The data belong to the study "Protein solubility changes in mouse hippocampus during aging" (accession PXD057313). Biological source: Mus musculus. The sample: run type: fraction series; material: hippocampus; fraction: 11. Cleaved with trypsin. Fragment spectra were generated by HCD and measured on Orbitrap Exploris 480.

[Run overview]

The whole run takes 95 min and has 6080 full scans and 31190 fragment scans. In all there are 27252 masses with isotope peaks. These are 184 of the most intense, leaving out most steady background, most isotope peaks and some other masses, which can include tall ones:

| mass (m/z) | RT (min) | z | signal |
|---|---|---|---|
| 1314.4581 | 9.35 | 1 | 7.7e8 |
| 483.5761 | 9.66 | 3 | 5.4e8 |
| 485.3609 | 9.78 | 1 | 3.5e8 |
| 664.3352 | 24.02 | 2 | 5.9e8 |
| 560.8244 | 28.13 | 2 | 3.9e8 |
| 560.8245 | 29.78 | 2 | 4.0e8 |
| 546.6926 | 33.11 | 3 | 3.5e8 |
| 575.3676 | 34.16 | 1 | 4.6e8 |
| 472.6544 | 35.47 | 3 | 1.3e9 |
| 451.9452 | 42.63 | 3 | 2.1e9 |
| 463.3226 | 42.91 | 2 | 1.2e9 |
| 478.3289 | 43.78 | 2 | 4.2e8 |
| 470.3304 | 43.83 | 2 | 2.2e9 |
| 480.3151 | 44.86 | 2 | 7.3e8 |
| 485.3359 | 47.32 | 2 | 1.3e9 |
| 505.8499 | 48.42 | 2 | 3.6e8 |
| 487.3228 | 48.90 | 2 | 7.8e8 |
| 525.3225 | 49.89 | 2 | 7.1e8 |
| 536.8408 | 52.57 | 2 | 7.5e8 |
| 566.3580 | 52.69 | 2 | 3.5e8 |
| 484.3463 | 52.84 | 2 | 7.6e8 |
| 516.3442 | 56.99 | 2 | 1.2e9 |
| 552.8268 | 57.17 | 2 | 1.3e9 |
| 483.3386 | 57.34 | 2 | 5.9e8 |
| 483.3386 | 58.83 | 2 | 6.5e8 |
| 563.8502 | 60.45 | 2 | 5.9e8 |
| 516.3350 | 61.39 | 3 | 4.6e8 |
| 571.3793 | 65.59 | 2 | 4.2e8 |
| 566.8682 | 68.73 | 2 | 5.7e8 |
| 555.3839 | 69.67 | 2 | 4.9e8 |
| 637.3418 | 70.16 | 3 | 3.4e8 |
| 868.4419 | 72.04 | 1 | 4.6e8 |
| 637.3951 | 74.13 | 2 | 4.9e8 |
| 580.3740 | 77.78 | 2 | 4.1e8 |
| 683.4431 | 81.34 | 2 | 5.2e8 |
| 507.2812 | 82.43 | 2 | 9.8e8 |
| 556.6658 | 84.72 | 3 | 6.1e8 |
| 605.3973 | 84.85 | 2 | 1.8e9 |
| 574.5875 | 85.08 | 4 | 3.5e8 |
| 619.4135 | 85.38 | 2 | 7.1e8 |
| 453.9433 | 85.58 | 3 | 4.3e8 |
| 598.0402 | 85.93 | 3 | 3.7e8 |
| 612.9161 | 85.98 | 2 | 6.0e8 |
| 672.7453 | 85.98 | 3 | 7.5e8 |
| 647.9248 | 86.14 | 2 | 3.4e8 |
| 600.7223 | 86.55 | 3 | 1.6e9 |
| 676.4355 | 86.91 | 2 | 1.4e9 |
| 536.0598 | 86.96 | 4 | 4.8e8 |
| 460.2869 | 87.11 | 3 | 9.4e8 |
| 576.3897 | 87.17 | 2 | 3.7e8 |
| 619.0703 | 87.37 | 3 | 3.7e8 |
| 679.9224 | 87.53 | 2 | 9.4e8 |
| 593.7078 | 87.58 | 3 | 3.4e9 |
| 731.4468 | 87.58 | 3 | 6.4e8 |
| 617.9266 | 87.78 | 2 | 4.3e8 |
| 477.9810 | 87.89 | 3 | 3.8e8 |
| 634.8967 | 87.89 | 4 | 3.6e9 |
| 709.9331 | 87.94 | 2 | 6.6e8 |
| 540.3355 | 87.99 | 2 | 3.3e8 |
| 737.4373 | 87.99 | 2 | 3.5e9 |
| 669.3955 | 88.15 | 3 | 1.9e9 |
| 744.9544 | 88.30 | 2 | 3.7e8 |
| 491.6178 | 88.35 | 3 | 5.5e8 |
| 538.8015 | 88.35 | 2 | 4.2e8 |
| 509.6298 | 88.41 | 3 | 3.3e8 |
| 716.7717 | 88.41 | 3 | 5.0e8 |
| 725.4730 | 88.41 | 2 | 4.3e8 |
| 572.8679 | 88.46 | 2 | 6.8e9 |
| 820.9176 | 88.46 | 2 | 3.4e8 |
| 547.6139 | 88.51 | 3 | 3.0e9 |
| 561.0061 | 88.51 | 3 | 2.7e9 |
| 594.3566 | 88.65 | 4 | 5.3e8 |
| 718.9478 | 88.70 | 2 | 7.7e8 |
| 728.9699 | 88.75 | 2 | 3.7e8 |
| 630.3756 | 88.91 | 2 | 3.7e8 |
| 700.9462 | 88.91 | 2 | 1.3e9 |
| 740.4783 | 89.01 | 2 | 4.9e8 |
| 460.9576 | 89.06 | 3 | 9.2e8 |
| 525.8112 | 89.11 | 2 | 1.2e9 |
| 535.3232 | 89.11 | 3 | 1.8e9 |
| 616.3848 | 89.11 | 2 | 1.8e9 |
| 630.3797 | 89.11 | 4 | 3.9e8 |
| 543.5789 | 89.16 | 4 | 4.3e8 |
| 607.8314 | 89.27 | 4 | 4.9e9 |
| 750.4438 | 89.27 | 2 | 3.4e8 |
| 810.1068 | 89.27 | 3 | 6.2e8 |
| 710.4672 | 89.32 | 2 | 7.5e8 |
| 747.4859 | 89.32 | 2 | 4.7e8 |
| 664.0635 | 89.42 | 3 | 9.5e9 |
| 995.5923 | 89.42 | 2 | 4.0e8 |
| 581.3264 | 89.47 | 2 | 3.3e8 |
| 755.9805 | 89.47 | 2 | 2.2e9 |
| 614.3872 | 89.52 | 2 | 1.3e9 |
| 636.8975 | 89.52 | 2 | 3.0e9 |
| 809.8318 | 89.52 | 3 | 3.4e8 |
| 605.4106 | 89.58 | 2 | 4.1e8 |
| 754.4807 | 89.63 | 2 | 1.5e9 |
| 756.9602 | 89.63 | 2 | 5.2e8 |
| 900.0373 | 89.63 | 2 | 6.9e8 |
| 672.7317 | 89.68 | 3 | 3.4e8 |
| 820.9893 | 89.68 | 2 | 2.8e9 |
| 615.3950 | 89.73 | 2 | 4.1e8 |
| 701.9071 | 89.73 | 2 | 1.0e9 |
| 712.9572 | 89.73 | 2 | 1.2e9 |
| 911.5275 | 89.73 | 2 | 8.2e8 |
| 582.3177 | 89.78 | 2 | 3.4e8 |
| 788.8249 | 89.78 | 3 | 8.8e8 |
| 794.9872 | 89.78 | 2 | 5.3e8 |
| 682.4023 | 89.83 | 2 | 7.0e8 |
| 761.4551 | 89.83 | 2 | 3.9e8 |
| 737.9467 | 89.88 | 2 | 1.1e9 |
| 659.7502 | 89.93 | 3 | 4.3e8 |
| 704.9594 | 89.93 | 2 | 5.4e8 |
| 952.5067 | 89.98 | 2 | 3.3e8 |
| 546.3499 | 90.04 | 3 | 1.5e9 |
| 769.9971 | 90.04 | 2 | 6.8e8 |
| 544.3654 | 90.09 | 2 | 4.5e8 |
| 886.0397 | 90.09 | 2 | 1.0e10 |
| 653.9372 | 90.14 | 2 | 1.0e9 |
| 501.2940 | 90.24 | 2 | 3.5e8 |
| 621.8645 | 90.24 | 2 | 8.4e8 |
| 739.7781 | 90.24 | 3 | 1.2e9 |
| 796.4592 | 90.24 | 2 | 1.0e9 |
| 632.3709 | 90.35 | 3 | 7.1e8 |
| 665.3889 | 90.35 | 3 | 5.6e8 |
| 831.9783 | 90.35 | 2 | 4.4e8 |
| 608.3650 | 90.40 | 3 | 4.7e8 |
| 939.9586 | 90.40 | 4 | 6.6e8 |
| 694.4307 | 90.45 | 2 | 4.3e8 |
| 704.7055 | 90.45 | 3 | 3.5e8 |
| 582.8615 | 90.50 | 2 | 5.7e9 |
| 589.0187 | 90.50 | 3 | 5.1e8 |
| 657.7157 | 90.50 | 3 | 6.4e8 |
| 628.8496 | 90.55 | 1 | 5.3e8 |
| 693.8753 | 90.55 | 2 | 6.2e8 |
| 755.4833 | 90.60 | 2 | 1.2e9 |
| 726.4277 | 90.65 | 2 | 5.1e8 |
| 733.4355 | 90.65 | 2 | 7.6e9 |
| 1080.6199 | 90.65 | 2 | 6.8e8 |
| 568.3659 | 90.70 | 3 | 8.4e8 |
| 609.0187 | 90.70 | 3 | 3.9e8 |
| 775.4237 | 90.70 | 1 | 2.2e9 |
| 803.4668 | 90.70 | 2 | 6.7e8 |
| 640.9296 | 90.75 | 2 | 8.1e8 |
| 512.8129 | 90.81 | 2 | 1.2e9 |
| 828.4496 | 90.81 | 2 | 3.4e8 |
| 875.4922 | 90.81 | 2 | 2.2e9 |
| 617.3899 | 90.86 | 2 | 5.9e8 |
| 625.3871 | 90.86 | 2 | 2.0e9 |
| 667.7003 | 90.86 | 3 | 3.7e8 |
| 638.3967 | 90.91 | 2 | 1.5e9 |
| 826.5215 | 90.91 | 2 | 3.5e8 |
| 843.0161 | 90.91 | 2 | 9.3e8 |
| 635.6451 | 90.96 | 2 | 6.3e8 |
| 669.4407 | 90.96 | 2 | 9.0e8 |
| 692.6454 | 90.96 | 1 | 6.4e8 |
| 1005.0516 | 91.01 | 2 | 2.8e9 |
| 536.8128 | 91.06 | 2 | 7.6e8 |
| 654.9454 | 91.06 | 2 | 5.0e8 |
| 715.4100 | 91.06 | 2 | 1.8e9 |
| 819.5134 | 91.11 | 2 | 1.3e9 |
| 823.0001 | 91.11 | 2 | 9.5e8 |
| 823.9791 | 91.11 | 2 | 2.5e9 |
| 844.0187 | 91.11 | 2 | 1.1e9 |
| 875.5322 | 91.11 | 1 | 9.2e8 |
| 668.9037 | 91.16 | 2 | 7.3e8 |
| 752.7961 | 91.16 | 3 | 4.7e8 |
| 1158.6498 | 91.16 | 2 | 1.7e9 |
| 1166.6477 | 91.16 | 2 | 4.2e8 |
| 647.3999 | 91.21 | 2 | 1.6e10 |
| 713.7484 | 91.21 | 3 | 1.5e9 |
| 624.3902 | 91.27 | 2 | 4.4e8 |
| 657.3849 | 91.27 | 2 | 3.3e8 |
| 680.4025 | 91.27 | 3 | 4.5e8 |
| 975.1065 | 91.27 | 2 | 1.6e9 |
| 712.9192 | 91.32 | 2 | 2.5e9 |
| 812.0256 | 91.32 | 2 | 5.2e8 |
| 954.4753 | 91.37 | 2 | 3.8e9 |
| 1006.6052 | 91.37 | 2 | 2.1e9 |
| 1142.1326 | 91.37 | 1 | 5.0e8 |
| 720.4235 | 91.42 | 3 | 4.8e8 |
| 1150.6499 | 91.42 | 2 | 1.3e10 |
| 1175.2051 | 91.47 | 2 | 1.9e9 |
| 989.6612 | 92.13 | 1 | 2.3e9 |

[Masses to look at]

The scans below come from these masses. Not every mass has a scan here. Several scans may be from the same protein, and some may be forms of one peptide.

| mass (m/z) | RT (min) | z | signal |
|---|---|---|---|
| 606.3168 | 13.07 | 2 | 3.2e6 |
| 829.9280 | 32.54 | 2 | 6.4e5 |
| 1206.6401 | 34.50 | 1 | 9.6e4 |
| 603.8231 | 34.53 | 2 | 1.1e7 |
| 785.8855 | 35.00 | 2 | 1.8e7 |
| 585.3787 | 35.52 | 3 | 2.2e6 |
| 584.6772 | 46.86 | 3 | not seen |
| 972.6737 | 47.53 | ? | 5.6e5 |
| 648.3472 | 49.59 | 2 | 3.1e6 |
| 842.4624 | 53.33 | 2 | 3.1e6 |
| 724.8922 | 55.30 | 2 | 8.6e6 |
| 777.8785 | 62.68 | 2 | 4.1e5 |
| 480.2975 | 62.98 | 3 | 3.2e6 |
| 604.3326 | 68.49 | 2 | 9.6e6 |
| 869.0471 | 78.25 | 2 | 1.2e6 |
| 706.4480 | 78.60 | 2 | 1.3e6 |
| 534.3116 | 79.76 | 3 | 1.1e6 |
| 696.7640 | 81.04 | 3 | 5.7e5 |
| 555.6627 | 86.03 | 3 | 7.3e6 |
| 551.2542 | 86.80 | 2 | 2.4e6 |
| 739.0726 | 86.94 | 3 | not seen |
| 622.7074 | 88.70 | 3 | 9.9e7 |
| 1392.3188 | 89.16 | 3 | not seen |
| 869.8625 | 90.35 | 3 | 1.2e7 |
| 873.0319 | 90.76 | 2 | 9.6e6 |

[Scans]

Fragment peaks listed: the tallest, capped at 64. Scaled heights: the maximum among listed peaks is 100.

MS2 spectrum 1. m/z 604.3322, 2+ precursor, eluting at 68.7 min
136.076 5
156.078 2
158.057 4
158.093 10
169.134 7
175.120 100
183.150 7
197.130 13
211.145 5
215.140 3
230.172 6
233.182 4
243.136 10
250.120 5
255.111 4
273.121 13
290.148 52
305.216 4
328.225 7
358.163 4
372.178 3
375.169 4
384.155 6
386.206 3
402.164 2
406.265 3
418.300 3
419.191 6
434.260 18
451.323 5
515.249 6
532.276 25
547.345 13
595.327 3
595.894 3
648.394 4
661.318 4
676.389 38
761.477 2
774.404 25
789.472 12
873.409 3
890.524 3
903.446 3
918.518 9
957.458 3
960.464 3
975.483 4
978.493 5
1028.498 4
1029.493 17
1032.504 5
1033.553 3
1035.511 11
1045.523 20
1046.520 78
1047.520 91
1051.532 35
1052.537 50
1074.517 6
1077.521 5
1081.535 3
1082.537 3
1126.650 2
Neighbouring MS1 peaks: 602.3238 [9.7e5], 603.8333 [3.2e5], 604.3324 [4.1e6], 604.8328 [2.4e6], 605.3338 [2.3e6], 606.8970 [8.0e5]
Proposed peptide: (+304.21)-ELELEDR
Reliability: 98%
From: [F-actin]-monooxygenase MICAL3 (Mical3, Q8CJ19)
Ions assigned: y1 = 175.120, y2 = 290.148, y3 = 419.191, y4 = 532.276, y5 = 661.318, y6 = 774.404, b1 = 434.260, b2 = 547.345, b3 = 676.389, b4 = 789.472, b5 = 918.518, b6 = 1033.553, y1-17 = 158.093, y2-17 = 273.121, y3-17 = 402.164, y4-17 = 515.249, a1 = 406.265, a3 = 648.394, a4 = 761.477, a5 = 890.524, precursor-18^2 = 595.327, internal LE-28 = 215.140, internal LE = 243.136, internal LED = 358.163, internal ELE = 372.178, cleaved tag = 305.216

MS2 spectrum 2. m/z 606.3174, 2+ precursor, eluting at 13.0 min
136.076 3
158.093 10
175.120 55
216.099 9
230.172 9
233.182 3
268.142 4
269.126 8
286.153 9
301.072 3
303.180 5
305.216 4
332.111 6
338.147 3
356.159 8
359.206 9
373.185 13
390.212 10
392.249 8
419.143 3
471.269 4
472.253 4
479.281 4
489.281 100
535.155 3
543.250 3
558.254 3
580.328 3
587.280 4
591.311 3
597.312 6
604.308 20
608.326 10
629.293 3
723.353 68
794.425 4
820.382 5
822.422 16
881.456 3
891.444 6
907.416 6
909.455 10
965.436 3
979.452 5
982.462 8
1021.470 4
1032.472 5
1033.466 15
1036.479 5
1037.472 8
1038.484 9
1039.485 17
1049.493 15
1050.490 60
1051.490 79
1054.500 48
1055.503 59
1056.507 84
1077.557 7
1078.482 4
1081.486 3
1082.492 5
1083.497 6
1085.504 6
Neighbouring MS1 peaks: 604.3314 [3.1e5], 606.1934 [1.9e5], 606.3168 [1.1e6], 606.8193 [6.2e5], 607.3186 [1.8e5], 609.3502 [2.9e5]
Proposed peptide: (+304.21)-SSEDVSQR
Reliability: 99%
From: MAP kinase-activating death domain protein (Madd, Q80U28)
Ions assigned: y1 = 175.120, y2 = 303.180, y3 = 390.212, y4 = 489.281, y5 = 604.308, y7 = 820.382, b1 = 392.249, b2 = 479.281, b3 = 608.326, b4 = 723.353, b5 = 822.422, b6 = 909.455, y1-17 = 158.093, y2-17 = 286.153, y3-17 = 373.185, y4-18 = 471.269, y4-17 = 472.253, y5-17 = 587.280, b6-18 = 891.444, a3 = 580.328, a5 = 794.425, a6 = 881.456, precursor-18^2 = 597.312, internal SQ = 216.099, internal SED = 332.111, cleaved tag = 305.216

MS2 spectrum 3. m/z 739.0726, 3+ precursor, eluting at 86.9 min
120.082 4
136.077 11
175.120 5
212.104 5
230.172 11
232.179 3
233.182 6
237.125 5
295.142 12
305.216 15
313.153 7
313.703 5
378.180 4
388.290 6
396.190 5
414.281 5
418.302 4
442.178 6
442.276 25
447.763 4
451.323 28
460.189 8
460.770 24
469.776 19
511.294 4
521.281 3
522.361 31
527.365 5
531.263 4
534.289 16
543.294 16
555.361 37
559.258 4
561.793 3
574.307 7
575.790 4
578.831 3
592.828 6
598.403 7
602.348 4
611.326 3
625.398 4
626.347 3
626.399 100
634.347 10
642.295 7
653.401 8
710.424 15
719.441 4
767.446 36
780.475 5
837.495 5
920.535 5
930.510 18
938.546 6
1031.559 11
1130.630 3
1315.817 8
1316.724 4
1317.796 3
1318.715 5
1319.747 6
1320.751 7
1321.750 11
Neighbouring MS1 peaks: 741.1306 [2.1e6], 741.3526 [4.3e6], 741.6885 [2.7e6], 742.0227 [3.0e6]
Proposed peptide: (+304.21)-HLAPGGTM(+15.99)VTYGGMAK(+304.21)
Reliability: 99%
From: Enoyl-[acyl-carrier-protein] reductase, mitochondrial (Mecr, Q9DCS3)
Ions assigned: y1 = 451.323, y2 = 522.361, y3 = 653.401, y4 = 710.424, y5 = 767.446, y6 = 930.510, y7 = 1031.559, y8 = 1130.630, b1 = 442.276, b2 = 555.361, b3 = 626.399, b3^2 = 313.703, b5 = 780.475, b6 = 837.495, b7 = 938.546, b7^2 = 469.776, b8^2 = 543.294, b9^2 = 592.828, b7-18 = 920.535, b7-18^2 = 460.770, b8-18^2 = 534.289, b10-18^2 = 634.347, a1 = 414.281, a2 = 527.365, a3 = 598.403, internal PGG = 212.104, internal PGGT = 313.153, internal PGGTM(+15.99) = 460.189, internal PGGTM(+15.99)V = 559.258, imm Y = 136.077, cleaved tag = 305.216

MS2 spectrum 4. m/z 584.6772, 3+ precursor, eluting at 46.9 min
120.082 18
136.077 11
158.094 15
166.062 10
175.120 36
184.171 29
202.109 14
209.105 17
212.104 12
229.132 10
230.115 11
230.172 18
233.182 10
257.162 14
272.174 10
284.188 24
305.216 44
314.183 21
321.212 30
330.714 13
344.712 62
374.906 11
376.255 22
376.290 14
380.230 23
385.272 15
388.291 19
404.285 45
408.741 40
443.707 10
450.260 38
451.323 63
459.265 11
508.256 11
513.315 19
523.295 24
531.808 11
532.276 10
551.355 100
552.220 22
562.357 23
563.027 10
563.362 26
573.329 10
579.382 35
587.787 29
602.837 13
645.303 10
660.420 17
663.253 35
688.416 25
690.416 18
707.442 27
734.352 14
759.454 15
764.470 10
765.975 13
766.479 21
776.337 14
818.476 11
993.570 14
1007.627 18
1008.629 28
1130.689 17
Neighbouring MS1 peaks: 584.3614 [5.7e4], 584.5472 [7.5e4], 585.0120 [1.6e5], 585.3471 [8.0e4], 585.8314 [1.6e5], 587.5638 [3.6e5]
Proposed peptide: (+304.21)-VFHAGTQQQK(+304.21)
Reliability: 99%
From: Ubinuclein-1 (Ubn1, Q4G0F8)
Ions assigned: y1 = 451.323, y2 = 579.382, y3 = 707.442, y6 = 993.570, b1 = 404.285, b2 = 551.355, b3 = 688.416, b3^2 = 344.712, b4 = 759.454, b4^2 = 380.230, b5^2 = 408.741, b6^2 = 459.265, b7^2 = 523.295, y2-17 = 562.357, y3-17 = 690.416, y4-17 = 818.476, b6-18^2 = 450.260, a1 = 376.290, a3 = 660.420, internal HA = 209.105, internal TQ-18 = 212.104, internal TQ = 230.115, imm F = 120.082, cleaved tag = 305.216

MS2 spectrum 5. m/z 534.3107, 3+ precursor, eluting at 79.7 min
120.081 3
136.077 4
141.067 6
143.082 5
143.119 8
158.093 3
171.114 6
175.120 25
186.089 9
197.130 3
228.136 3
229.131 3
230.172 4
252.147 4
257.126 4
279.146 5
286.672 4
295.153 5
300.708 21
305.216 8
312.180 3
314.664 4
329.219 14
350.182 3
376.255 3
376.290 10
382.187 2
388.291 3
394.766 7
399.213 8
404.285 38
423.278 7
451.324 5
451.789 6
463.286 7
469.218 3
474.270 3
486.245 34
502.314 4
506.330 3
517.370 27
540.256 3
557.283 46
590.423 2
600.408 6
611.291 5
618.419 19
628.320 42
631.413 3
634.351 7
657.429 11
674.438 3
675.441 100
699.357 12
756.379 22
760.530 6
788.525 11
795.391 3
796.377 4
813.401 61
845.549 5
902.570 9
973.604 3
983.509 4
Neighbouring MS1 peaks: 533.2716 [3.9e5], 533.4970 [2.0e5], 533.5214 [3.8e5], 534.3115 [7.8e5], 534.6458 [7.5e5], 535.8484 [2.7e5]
Proposed peptide: (+304.21)-VLTGLGGAAASSHR
Reliability: 99%
From: HEAT repeat-containing protein 5B (Heatr5b, Q8C547)
Ions assigned: y1 = 175.120, y2 = 312.180, y3 = 399.213, y4 = 486.245, y5 = 557.283, y5^2 = 279.146, y6 = 628.320, y6^2 = 314.664, y7 = 699.357, y7^2 = 350.182, y8 = 756.379, y9 = 813.401, y11 = 983.509, b1 = 404.285, b2 = 517.370, b3 = 618.419, b4 = 675.441, b5 = 788.525, b6 = 845.549, b7 = 902.570, b8 = 973.604, y1-17 = 158.093, y2-17 = 295.153, y3-17 = 382.187, y4-17 = 469.218, y5-17 = 540.256, y6-17 = 611.291, y9-18 = 795.391, y9-17 = 796.377, b3-18 = 600.408, b4-18 = 657.429, a1 = 376.290, a3 = 590.423, a5 = 760.530, internal AA = 143.082, internal GL-28 = 143.119, internal GL = 171.114, internal GGA = 186.089, internal GLG = 228.136, internal GGAA = 257.126, cleaved tag = 305.216

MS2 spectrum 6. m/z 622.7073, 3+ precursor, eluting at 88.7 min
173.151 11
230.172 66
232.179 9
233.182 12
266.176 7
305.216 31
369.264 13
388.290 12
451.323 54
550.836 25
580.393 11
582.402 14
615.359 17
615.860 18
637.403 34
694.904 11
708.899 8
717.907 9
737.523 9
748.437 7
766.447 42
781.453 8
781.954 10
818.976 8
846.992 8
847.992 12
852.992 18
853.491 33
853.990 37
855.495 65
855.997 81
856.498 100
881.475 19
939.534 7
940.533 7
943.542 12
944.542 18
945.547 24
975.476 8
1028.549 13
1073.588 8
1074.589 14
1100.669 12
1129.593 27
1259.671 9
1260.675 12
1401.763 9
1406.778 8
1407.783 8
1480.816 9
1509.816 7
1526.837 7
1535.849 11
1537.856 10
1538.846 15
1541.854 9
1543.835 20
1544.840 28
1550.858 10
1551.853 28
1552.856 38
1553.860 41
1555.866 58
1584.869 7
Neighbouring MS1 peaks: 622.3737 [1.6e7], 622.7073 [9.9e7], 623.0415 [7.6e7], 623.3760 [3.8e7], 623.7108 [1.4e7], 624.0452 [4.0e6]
Proposed peptide: (+304.21)-K(+304.21)TFDEWK(+304.21)
Reliability: 99%
From: Dynamin-like GTPase OPA1, mitochondrial (Opa1, P58281)
Ions assigned: y1 = 451.323, y2 = 637.403, y3 = 766.447, y4 = 881.475, y5 = 1028.549, y6 = 1129.593, b1 = 737.523, b1^2 = 369.264, b4 = 1100.669, b4^2 = 550.836, b5^2 = 615.359, y3-18 = 748.437, cleaved tag = 305.216, b5^2 M+1 = 615.860

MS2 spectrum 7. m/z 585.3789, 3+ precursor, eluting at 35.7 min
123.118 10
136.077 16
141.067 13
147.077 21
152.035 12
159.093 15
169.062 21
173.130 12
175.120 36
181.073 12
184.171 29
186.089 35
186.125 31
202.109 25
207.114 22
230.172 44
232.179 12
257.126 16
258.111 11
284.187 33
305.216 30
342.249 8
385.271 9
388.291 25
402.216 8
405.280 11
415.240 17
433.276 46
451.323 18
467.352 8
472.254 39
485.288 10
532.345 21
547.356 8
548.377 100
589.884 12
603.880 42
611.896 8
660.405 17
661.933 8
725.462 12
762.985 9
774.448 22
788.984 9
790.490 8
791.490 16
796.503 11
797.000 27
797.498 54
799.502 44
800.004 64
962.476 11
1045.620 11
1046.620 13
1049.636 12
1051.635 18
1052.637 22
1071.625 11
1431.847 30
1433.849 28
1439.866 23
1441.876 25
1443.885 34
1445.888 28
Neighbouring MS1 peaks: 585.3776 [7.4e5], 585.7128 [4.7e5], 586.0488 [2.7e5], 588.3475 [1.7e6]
Proposed peptide: (+304.21)-QVQNK(+304.21)PK(+304.21)
Reliability: 99%
From: Cell division cycle protein 27 homolog (Cdc27, A2A6Q5)
Ions assigned: y1 = 451.323, y2 = 548.377, y5^2 = 611.896, b1 = 433.276, b2 = 532.345, b3 = 660.405, b4 = 774.448, b5^2 = 603.880, a1 = 405.280, cleaved tag = 305.216

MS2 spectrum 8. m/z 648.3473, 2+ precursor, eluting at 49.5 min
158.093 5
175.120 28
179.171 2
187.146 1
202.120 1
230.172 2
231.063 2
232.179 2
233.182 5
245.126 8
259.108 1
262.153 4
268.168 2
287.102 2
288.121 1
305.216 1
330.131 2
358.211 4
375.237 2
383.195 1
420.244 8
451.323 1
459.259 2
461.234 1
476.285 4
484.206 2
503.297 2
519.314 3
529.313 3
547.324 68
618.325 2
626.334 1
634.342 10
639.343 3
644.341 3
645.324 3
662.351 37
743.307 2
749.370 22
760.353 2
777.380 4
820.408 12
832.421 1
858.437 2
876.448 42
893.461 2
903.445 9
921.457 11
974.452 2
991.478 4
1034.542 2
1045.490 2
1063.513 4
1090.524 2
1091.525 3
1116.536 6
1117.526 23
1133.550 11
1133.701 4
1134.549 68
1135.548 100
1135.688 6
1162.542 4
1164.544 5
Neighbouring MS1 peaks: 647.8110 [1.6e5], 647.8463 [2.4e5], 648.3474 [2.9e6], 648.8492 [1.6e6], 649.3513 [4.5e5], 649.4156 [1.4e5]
Proposed peptide: (+304.21)-DVDDATLSR
Reliability: 99%
From: Peripherin (Prph, P15331)
Ions assigned: y1 = 175.120, y2 = 262.153, y3 = 375.237, y4 = 476.285, y5 = 547.324, y6 = 662.351, y7 = 777.380, y8 = 876.448, b1 = 420.244, b2 = 519.314, b3 = 634.342, b4 = 749.370, b5 = 820.408, b6 = 921.457, b7 = 1034.542, y1-17 = 158.093, y2-17 = 245.126, y3-17 = 358.211, y4-17 = 459.259, y5-18 = 529.313, y6-18 = 644.341, y6-17 = 645.324, y7-17 = 760.353, y8-18 = 858.437, b6-18 = 903.445, a6 = 893.461, precursor-18^2 = 639.343, internal DD = 231.063, internal DAT = 288.121, internal VDD = 330.131, cleaved tag = 305.216

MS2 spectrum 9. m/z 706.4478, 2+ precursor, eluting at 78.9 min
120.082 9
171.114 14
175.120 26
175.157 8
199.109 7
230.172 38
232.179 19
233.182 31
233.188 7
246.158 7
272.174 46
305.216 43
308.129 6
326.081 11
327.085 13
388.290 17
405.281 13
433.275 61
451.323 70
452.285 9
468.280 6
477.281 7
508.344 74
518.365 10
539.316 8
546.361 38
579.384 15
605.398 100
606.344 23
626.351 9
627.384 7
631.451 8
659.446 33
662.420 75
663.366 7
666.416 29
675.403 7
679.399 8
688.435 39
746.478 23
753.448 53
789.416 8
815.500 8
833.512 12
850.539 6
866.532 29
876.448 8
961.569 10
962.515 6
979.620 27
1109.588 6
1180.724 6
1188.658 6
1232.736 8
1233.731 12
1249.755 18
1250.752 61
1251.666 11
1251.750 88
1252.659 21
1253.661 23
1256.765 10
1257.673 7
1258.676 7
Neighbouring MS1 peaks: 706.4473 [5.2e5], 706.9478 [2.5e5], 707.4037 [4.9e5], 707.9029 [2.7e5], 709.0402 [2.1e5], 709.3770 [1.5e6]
Proposed peptide: (+304.21)-QLLSSQK(+304.21)
Reliability: 99%
From: Pleckstrin homology domain containing, family G (with RhoGef domain) member 1 (Plekhg1, A0A5F8MPP0)
Ions assigned: y1 = 451.323, y2 = 579.384, y3 = 666.416, y4 = 753.448, y5 = 866.532, y6 = 979.620, b1 = 433.275, b2 = 546.361, b3 = 659.446, b4 = 746.478, b5 = 833.512, b6 = 961.569, b5-18 = 815.500, a1 = 405.281, a2 = 518.365, a3 = 631.451, cleaved tag = 305.216

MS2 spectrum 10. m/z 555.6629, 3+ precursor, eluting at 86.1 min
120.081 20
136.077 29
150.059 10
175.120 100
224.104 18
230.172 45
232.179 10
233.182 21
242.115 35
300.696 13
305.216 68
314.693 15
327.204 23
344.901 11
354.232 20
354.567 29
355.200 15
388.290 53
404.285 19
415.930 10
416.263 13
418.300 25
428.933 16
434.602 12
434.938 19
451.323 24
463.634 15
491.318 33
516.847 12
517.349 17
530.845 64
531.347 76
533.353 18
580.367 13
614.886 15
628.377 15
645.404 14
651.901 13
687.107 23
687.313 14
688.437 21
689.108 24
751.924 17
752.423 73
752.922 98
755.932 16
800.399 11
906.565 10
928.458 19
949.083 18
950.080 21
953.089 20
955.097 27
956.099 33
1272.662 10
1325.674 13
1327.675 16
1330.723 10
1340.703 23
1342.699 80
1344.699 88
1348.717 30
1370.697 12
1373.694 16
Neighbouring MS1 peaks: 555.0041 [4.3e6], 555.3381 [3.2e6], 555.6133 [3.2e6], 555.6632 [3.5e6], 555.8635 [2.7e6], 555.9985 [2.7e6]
Proposed peptide: (+304.21)-K(+304.21)QLSYFDR
Reliability: 90%
From: Tight junction protein 1 (Tjp1, P39447)
Ions assigned: y1 = 175.120, y5 = 687.313, y6 = 800.399, y7 = 928.458, b4^2 = 533.353, b5^2 = 614.886, imm F = 120.081, imm Y = 136.077, cleaved tag = 305.216

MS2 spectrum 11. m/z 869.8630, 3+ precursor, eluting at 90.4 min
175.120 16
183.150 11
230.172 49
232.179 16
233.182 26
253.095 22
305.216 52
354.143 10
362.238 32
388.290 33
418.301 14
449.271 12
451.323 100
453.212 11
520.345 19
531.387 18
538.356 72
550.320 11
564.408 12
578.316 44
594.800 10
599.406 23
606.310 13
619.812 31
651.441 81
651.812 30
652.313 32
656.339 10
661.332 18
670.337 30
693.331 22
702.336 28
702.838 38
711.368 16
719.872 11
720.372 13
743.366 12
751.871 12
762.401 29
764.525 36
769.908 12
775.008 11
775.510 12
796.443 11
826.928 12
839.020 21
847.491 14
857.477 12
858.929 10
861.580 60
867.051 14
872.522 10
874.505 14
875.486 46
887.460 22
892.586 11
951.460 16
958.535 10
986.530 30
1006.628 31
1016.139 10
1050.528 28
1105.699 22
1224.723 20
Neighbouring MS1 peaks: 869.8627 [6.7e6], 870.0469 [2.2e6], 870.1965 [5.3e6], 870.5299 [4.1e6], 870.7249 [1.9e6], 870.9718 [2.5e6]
Proposed peptide: (+304.21)-GSEPSLPSPASK(+304.21)PISLK(+304.21)
Reliability: 99%
From: [F-actin]-monooxygenase MICAL3 (Mical3, Q8CJ19)
Ions assigned: y1 = 451.323, y2 = 564.408, y3 = 651.441, y4 = 764.525, y5 = 861.580, y9^2 = 775.008, y11^2 = 867.051, b1 = 362.238, b2 = 449.271, b3 = 578.316, b5 = 762.401, b6 = 875.486, y14-18^2 = 1006.628, b6-18 = 857.477, a3 = 550.320, a6 = 847.491, internal PSPASK(+304.21) = 872.522, cleaved tag = 305.216, y9^2 M+1 = 775.510

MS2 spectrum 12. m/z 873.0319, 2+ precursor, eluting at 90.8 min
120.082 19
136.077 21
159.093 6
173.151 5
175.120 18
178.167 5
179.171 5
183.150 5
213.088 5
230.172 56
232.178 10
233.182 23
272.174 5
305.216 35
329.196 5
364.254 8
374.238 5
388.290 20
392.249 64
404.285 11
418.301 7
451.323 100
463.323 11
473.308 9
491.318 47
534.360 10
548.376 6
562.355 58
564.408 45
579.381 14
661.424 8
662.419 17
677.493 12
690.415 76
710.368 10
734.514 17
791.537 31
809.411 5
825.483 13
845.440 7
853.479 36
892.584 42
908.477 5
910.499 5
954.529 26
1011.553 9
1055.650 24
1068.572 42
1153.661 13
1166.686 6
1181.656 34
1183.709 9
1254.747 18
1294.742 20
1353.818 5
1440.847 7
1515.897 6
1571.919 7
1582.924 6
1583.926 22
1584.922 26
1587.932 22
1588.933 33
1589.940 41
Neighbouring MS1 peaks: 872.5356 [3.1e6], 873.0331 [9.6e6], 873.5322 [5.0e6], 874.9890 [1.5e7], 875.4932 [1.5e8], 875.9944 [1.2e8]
Proposed peptide: (+304.21)-SVAQYTGGIIK(+304.21)
Reliability: 99%
From: Mitochondrial-processing peptidase subunit alpha (Pmpca, Q9DC61)
Ions assigned: y1 = 451.323, y2 = 564.408, y3 = 677.493, y4 = 734.514, y5 = 791.537, y6 = 892.584, y7 = 1055.650, y8 = 1183.709, y9 = 1254.747, y10 = 1353.818, b1 = 392.249, b2 = 491.318, b3 = 562.355, b4 = 690.415, b5 = 853.479, b6 = 954.529, b7 = 1011.553, b8 = 1068.572, b9 = 1181.656, b10 = 1294.742, y8-17 = 1166.686, b2-18 = 473.308, a1 = 364.254, a2 = 463.323, a3 = 534.360, a4 = 662.419, a5 = 825.483, a9 = 1153.661, imm Y = 136.077, cleaved tag = 305.216

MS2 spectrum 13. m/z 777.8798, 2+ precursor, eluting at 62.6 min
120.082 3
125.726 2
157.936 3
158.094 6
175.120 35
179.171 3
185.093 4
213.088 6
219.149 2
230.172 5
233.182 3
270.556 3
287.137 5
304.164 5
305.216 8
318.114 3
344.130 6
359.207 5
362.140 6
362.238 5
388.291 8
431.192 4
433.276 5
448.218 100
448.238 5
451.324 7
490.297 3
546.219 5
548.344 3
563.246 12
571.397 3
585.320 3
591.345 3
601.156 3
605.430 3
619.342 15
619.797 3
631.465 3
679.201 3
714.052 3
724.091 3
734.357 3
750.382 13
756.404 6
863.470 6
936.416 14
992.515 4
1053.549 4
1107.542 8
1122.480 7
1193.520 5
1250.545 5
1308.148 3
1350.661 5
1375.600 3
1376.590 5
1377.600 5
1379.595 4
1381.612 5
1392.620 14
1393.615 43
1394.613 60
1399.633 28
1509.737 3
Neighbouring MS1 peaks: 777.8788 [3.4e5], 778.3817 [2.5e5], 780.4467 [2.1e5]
Proposed peptide: (+304.21)-GAGEMLEDGSER
Reliability: 99%
From: Anaphase-promoting complex subunit 16 (Anapc16, Q9CPV2)
Ions assigned: y1 = 175.120, y2 = 304.164, y4 = 448.218, y5 = 563.246, y8 = 936.416, y10 = 1122.480, y11 = 1193.520, b1 = 362.238, b2 = 433.276, b3 = 490.297, b4 = 619.342, b5 = 750.382, b6 = 863.470, b7 = 992.515, b8 = 1107.542, y1-17 = 158.094, y2-17 = 287.137, y4-17 = 431.192, y5-17 = 546.219, a4 = 591.345, internal GEM = 318.114, cleaved tag = 305.216

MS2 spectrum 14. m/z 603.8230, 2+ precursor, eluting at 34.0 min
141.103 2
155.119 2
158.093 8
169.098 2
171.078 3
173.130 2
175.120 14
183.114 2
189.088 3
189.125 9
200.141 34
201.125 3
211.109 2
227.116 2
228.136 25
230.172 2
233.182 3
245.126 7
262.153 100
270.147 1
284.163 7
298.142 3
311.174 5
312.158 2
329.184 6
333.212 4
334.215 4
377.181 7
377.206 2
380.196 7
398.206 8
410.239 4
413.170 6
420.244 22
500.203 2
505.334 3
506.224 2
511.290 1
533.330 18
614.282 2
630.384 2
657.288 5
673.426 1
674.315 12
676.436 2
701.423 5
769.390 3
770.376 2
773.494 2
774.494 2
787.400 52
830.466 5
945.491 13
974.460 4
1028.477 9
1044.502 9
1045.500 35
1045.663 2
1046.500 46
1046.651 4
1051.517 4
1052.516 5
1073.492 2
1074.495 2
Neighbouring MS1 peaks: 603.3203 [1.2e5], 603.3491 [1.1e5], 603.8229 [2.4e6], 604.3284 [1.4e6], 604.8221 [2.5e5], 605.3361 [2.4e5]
Proposed peptide: (+304.21)-DLPAEDSR
Reliability: 99%
From: Reticulon-4 receptor-like 2 (Rtn4rl2, Q7M6Z0)
Ions assigned: y1 = 175.120, y2 = 262.153, y3 = 377.181, y4 = 506.224, y6 = 674.315, y7 = 787.400, b1 = 420.244, b2 = 533.330, b3 = 630.384, b4 = 701.423, b5 = 830.466, b6 = 945.491, y1-17 = 158.093, y2-17 = 245.126, y6-17 = 657.288, y7-18 = 769.390, y7-17 = 770.376, a2 = 505.334, a4 = 673.426, internal PA-28 = 141.103, internal PA = 169.098, internal PAE = 298.142, internal PAED = 413.170, internal PAEDS = 500.203

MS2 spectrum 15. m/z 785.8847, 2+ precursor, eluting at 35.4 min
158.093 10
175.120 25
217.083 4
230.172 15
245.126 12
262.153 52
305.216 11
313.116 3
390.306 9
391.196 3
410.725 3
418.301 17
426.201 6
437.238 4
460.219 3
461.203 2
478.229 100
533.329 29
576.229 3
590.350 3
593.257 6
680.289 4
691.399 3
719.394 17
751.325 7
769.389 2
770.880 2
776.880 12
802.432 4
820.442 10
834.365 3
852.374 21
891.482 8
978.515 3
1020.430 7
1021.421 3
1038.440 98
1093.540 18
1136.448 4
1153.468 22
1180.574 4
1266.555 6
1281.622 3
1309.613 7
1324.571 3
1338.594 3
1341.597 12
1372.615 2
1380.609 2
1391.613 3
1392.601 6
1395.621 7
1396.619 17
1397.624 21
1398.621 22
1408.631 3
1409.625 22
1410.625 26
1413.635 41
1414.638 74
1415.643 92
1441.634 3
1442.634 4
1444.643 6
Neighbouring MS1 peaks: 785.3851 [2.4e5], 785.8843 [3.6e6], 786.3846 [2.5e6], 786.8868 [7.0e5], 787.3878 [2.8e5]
Proposed peptide: (+304.21)-LDGETASDSESR
Reliability: 99%
From: Phosphatidate cytidylyltransferase 2 (Cds2, Q99L43)
Ions assigned: y1 = 175.120, y2 = 262.153, y3 = 391.196, y4 = 478.229, y5 = 593.257, y6 = 680.289, y7 = 751.325, y8 = 852.374, y10 = 1038.440, y11 = 1153.468, b1 = 418.301, b2 = 533.329, b3 = 590.350, b4 = 719.394, b5 = 820.442, b6 = 891.482, b7 = 978.515, b8 = 1093.540, b9 = 1180.574, b10 = 1309.613, y1-17 = 158.093, y2-17 = 245.126, y4-18 = 460.219, y4-17 = 461.203, y5-17 = 576.229, y8-18 = 834.365, y10-18 = 1020.430, y10-17 = 1021.421, y11-17 = 1136.448, b5-18 = 802.432, a1 = 390.306, a4 = 691.399, a10 = 1281.622, precursor-18^2 = 776.880, internal SE = 217.083, cleaved tag = 305.216

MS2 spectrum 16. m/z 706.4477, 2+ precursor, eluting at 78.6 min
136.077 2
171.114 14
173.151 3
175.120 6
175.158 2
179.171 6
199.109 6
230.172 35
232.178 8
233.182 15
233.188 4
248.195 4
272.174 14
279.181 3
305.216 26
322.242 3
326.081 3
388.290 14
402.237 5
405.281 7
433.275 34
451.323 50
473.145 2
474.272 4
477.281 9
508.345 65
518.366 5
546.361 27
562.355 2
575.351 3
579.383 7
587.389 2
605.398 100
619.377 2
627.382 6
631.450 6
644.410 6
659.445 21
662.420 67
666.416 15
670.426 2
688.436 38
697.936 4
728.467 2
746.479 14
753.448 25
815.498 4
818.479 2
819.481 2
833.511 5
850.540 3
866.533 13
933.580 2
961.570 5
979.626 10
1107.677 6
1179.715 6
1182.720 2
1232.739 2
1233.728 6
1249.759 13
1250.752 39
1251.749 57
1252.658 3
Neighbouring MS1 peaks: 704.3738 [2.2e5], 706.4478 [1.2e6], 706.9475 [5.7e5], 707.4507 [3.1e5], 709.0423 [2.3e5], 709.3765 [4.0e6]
Same precursor as scan 9 and at about the same time. The peaks in common include that scan's b5, b6, y1, y2, y3, y4, y5 and y6.
Proposed peptide: (+304.21)-QLLSSQK(+304.21)
Reliability: 99%
From: Pleckstrin homology domain containing, family G (with RhoGef domain) member 1 (Plekhg1, A0A5F8MPP0)
Ions assigned: y1 = 451.323, y2 = 579.383, y3 = 666.416, y4 = 753.448, y5 = 866.533, y6 = 979.626, b1 = 433.275, b2 = 546.361, b3 = 659.445, b4 = 746.479, b5 = 833.511, b6 = 961.570, y2-17 = 562.355, b4-18 = 728.467, b5-18 = 815.498, a1 = 405.281, a2 = 518.366, a3 = 631.450, a6 = 933.580, precursor-17^2 = 697.936, cleaved tag = 305.216

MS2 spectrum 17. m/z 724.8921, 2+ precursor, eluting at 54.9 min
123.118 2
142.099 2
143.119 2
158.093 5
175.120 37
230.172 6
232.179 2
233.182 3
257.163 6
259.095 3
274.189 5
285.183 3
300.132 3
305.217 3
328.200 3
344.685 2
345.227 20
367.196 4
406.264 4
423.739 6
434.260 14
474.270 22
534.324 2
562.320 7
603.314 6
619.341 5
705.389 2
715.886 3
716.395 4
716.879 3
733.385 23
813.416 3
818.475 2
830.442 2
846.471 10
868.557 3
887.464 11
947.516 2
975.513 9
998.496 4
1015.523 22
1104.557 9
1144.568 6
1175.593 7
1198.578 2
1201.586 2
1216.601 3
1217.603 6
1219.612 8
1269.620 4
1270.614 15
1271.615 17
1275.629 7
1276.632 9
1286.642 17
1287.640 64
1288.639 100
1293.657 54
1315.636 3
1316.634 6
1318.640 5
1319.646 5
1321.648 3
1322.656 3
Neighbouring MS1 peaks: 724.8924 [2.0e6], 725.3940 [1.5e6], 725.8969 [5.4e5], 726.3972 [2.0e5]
Proposed peptide: (+304.21)-EQGNIEEAVR
Reliability: 99%
From: UDP-N-acetylglucosamine--peptide N-acetylglucosaminyltransferase 110 kDa subunit (Ogt, Q8CGY8)
Ions assigned: y1 = 175.120, y2 = 274.189, y3 = 345.227, y4 = 474.270, y5 = 603.314, y6 = 716.395, y7 = 830.442, y8 = 887.464, y9 = 1015.523, b1 = 434.260, b2 = 562.320, b3 = 619.341, b4 = 733.385, b5 = 846.471, b6 = 975.513, b7 = 1104.557, b8 = 1175.593, y1-17 = 158.093, y2-17 = 257.163, y3-17 = 328.200, y7-17 = 813.416, y9-17 = 998.496, a1 = 406.264, a2 = 534.324, a4 = 705.389, a5 = 818.475, a6 = 947.516, precursor-18^2 = 715.886, internal QGN = 300.132, cleaved tag = 305.217

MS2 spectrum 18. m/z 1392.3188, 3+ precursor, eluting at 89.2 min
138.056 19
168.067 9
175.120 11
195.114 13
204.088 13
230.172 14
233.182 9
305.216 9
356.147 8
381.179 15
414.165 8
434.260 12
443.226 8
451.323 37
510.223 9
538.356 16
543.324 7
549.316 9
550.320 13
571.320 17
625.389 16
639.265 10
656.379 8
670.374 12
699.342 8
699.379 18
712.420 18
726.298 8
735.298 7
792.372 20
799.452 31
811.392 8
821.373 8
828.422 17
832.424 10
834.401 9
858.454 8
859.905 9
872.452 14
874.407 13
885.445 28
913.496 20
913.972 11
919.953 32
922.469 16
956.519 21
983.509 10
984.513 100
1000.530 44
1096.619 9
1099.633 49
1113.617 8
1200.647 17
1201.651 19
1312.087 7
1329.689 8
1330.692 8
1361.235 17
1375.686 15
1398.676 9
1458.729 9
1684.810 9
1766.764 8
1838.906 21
Proposed peptide: (+304.21)-EHQEGVPNSDEGYWDSTTPGPEEESISNSSSSK(+304.21)
Reliability: 99%
From: APC membrane recruitment protein 2 (Amer2, Q8CCJ4)
Ions assigned: y1 = 451.323, y2 = 538.356, y3 = 625.389, y4 = 712.420, y5 = 799.452, y6 = 913.496, y7 = 1000.530, y8 = 1113.617, y9 = 1200.647, y10 = 1329.689, y11 = 1458.729, y15 = 1838.906, y15^2 = 919.953, b1 = 434.260, b2 = 571.320, b3 = 699.379, b4 = 828.422, b5 = 885.445, b5^2 = 443.226, b6 = 984.513, b10^2 = 699.342, b12^2 = 792.372, y7-17 = 983.509, y13-17^2 = 834.401, b4-17 = 811.392, b30-18^2 = 1766.764, a2 = 543.324, a6 = 956.519, internal PEE = 356.147, internal PGPE = 381.179, internal PNSD = 414.165, internal PGPEE = 510.223, internal PGPEEE = 639.265, cleaved tag = 305.216, y9 M+1 = 1201.651, y10 M+1 = 1330.692

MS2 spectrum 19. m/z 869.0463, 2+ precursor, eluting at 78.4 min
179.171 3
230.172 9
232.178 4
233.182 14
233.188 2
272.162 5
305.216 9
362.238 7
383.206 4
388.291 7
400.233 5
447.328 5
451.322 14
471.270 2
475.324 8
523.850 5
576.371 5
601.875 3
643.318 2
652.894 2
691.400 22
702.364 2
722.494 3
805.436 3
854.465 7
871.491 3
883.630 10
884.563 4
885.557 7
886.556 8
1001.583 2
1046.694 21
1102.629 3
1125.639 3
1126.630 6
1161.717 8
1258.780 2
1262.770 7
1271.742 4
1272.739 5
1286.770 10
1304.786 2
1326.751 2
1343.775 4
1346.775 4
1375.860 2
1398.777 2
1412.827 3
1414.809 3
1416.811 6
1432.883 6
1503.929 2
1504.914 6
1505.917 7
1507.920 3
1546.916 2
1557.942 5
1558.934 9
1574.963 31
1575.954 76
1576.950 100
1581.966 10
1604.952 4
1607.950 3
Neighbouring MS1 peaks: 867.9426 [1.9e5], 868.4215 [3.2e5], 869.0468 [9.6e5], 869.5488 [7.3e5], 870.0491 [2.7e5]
Proposed peptide: (+304.21)-GITDYK(+304.21)K(+304.21)
Reliability: 99%
From: Voltage-dependent calcium channel subunit alpha-2/delta-1 (Cacna2d1, O08532)
Ions assigned: y1 = 451.322, y2 = 883.630, y3 = 1046.694, y4 = 1161.717, y5 = 1262.770, y6 = 1375.860, b1 = 362.238, b2 = 475.324, b3 = 576.371, b4 = 691.400, b5 = 854.465, b6 = 1286.770, a2 = 447.328, a6 = 1258.780, cleaved tag = 305.216

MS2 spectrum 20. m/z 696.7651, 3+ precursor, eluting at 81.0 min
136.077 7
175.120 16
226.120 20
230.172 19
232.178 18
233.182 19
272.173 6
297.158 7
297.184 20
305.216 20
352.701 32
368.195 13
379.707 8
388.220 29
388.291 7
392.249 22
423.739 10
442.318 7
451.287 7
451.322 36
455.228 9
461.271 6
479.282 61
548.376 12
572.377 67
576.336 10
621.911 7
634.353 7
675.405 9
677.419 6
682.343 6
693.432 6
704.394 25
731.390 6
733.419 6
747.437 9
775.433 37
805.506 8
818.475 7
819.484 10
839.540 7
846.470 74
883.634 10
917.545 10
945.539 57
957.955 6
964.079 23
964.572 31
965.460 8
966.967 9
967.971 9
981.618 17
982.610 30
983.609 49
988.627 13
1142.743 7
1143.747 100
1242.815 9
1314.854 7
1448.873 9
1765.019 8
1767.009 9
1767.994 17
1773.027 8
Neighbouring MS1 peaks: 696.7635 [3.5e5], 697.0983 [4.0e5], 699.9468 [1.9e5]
Proposed peptide: (+304.21)-SSPQAAVPYK(+304.21)K(+304.21)
Reliability: 99%
From: Activity-dependent neuroprotector homeobox protein (Adnp, Q9Z103)
Ions assigned: y1 = 451.322, y2 = 883.634, y2^2 = 442.318, y4 = 1143.747, y4^2 = 572.377, y5 = 1242.815, y5^2 = 621.911, y9^2 = 805.506, b1 = 392.249, b2 = 479.282, b3 = 576.336, b4 = 704.394, b5 = 775.433, b6 = 846.470, b7 = 945.539, b10^2 = 819.484, b2-18 = 461.271, a2 = 451.287, a5 = 747.437, a6 = 818.475, a7 = 917.545, internal PQ = 226.120, internal PQA = 297.158, internal PQAA = 368.195, internal PYK(+304.21) = 693.432, imm Y = 136.077, cleaved tag = 305.216

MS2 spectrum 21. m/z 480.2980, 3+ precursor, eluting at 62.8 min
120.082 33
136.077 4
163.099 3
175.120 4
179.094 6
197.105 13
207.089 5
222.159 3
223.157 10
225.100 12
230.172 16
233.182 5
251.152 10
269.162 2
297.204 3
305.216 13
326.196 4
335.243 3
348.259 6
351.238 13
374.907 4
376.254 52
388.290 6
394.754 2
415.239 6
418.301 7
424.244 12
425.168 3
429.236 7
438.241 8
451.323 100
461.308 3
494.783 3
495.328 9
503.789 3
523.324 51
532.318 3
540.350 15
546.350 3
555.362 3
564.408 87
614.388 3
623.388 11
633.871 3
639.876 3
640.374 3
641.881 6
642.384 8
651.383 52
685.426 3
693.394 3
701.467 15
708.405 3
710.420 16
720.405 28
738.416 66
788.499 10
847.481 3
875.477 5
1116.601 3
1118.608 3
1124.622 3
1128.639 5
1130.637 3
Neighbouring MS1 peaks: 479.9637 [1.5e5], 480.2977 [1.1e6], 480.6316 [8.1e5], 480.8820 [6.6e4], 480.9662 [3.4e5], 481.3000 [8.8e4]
Proposed peptide: (+304.21)-AFQSHLK(+304.21)
Reliability: 99%
From: Synaptojanin-1 (Synj1, Q8CHC4)
Ions assigned: y1 = 451.323, y2 = 564.408, y3 = 701.467, y3^2 = 351.238, y4 = 788.499, y4^2 = 394.754, y6^2 = 532.318, b1 = 376.254, b2 = 523.324, b3 = 651.383, b4 = 738.416, b5 = 875.477, b5^2 = 438.241, b6^2 = 494.783, b4-18 = 720.405, b5-18^2 = 429.236, a1 = 348.259, a2 = 495.328, a3 = 623.388, a4 = 710.420, a5 = 847.481, internal SH-28 = 197.105, internal SH-18 = 207.089, internal HL-28 = 223.157, internal SH = 225.100, internal HL = 251.152, imm F = 120.082, cleaved tag = 305.216

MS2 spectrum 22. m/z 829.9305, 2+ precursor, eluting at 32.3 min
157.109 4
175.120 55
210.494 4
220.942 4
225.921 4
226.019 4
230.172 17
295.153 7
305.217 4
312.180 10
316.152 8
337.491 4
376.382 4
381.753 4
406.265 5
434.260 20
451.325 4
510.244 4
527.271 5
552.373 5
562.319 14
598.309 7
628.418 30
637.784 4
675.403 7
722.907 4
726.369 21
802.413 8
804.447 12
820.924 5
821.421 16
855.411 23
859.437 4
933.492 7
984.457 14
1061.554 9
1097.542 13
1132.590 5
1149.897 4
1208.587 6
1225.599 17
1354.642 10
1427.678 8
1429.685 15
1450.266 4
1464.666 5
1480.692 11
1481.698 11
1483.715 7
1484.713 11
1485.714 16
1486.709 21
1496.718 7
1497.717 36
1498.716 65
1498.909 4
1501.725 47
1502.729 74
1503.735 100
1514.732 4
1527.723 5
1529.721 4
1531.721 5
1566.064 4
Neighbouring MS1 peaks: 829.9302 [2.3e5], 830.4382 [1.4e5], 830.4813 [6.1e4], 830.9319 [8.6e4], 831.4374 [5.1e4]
Proposed peptide: (+304.21)-EQLEEQASQHR
Reliability: 99%
From: CAP-Gly domain-containing linker protein 2 (Clip2, Q9Z0H8)
Ions assigned: y1 = 175.120, y2 = 312.180, y4 = 527.271, y5 = 598.309, y6 = 726.369, y7 = 855.411, y8 = 984.457, y9 = 1097.542, y10 = 1225.599, b1 = 434.260, b2 = 562.319, b3 = 675.403, b4 = 804.447, b5 = 933.492, b6 = 1061.554, b7 = 1132.590, y1-18 = 157.109, y2-17 = 295.153, y4-17 = 510.244, a1 = 406.265, precursor-18^2 = 820.924, precursor-17^2 = 821.421, cleaved tag = 305.217

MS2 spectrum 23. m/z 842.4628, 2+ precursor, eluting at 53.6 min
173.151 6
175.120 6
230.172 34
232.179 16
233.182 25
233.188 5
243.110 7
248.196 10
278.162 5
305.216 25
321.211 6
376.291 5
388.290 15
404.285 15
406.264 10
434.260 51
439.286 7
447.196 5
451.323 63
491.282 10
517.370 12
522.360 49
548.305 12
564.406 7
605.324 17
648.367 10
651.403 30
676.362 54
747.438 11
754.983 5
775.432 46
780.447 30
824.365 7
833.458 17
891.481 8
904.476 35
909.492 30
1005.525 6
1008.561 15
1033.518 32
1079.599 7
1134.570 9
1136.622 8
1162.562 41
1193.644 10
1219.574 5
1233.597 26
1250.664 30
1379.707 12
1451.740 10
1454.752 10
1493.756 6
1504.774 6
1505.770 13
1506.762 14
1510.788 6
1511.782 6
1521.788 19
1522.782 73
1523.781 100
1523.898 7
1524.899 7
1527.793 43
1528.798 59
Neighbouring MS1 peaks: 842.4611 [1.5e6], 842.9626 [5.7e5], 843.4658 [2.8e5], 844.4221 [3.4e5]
Proposed peptide: (+304.21)-EGGGAVEEEAK(+304.21)
Reliability: 99%
From: SWI/SNF complex subunit SMARCC2 (Smarcc2, Q6PDG5)
Ions assigned: y1 = 451.323, y2 = 522.360, y3 = 651.403, y4 = 780.447, y5 = 909.492, y6 = 1008.561, y7 = 1079.599, y8 = 1136.622, y9 = 1193.644, y10 = 1250.664, b1 = 434.260, b2 = 491.282, b3 = 548.305, b4 = 605.324, b5 = 676.362, b6 = 775.432, b7 = 904.476, b8 = 1033.518, b9 = 1162.562, b10 = 1233.597, y5-18 = 891.481, a1 = 406.264, a5 = 648.367, a6 = 747.438, a8 = 1005.525, a9 = 1134.570, precursor-18^2 = 833.458, internal GGGA = 243.110, cleaved tag = 305.216

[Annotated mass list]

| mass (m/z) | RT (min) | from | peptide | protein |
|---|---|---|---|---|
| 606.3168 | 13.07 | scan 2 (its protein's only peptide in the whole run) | (+304.21)-SSEDVSQR | Madd (rests on one peptide) |
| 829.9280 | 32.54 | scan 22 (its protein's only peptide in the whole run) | (+304.21)-EQLEEQASQHR | Clip2 (rests on one peptide) |
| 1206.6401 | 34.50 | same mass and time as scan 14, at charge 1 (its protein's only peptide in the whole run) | (+304.21)-DLPAEDSR | Rtn4rl2 (rests on one peptide) |
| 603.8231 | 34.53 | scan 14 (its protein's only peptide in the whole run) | (+304.21)-DLPAEDSR | Rtn4rl2 (rests on one peptide) |
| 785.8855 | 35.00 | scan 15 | (+304.21)-LDGETASDSESR | Cds2 |
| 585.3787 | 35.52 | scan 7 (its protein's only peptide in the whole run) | (+304.21)-QVQNK(+304.21)PK(+304.21) | Cdc27 (rests on one peptide) |
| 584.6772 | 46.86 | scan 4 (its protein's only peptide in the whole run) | (+304.21)-VFHAGTQQQK(+304.21) | Ubn1 (rests on one peptide) |
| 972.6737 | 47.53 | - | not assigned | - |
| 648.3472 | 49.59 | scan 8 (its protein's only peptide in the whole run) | (+304.21)-DVDDATLSR | Prph (rests on one peptide) |
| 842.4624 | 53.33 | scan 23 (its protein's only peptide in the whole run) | (+304.21)-EGGGAVEEEAK(+304.21) | Smarcc2 (rests on one peptide) |
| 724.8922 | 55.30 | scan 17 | (+304.21)-EQGNIEEAVR | Ogt |
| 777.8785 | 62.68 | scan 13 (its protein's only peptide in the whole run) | (+304.21)-GAGEMLEDGSER | Anapc16 (rests on one peptide) |
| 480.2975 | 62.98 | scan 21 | (+304.21)-AFQSHLK(+304.21) | Synj1 |
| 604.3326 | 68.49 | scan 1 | (+304.21)-ELELEDR | Mical3 |
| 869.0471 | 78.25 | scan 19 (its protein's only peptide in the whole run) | (+304.21)-GITDYK(+304.21)K(+304.21) | Cacna2d1 (rests on one peptide) |
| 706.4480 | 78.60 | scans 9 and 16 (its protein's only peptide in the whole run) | (+304.21)-QLLSSQK(+304.21) | Plekhg1 (rests on one peptide) |
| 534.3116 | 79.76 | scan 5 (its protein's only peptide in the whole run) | (+304.21)-VLTGLGGAAASSHR | Heatr5b (rests on one peptide) |
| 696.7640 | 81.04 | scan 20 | (+304.21)-SSPQAAVPYK(+304.21)K(+304.21) | Adnp |
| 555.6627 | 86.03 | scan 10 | (+304.21)-K(+304.21)QLSYFDR | Tjp1 |
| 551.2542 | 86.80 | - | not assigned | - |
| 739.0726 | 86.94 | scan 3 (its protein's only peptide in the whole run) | (+304.21)-HLAPGGTM(+15.99)VTYGGMAK(+304.21) | Mecr (rests on one peptide) |
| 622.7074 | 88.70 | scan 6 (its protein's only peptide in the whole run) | (+304.21)-K(+304.21)TFDEWK(+304.21) | Opa1 (rests on one peptide) |
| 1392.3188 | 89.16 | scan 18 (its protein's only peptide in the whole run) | (+304.21)-EHQEGVPNSDEGYWDSTTPGPEEESISNSSSSK(+304.21) | Amer2 (rests on one peptide) |
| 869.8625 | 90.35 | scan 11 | (+304.21)-GSEPSLPSPASK(+304.21)PISLK(+304.21) | Mical3 |
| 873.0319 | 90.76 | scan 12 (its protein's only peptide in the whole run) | (+304.21)-SVAQYTGGIIK(+304.21) | Pmpca (rests on one peptide) |

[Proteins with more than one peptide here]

- Scans 1 and 11: 2 peptides of [F-actin]-monooxygenase MICAL3 (Mical3, Q8CJ19). These scans cover residues 1346-1362 and 1911-1917 of its 1993 residues.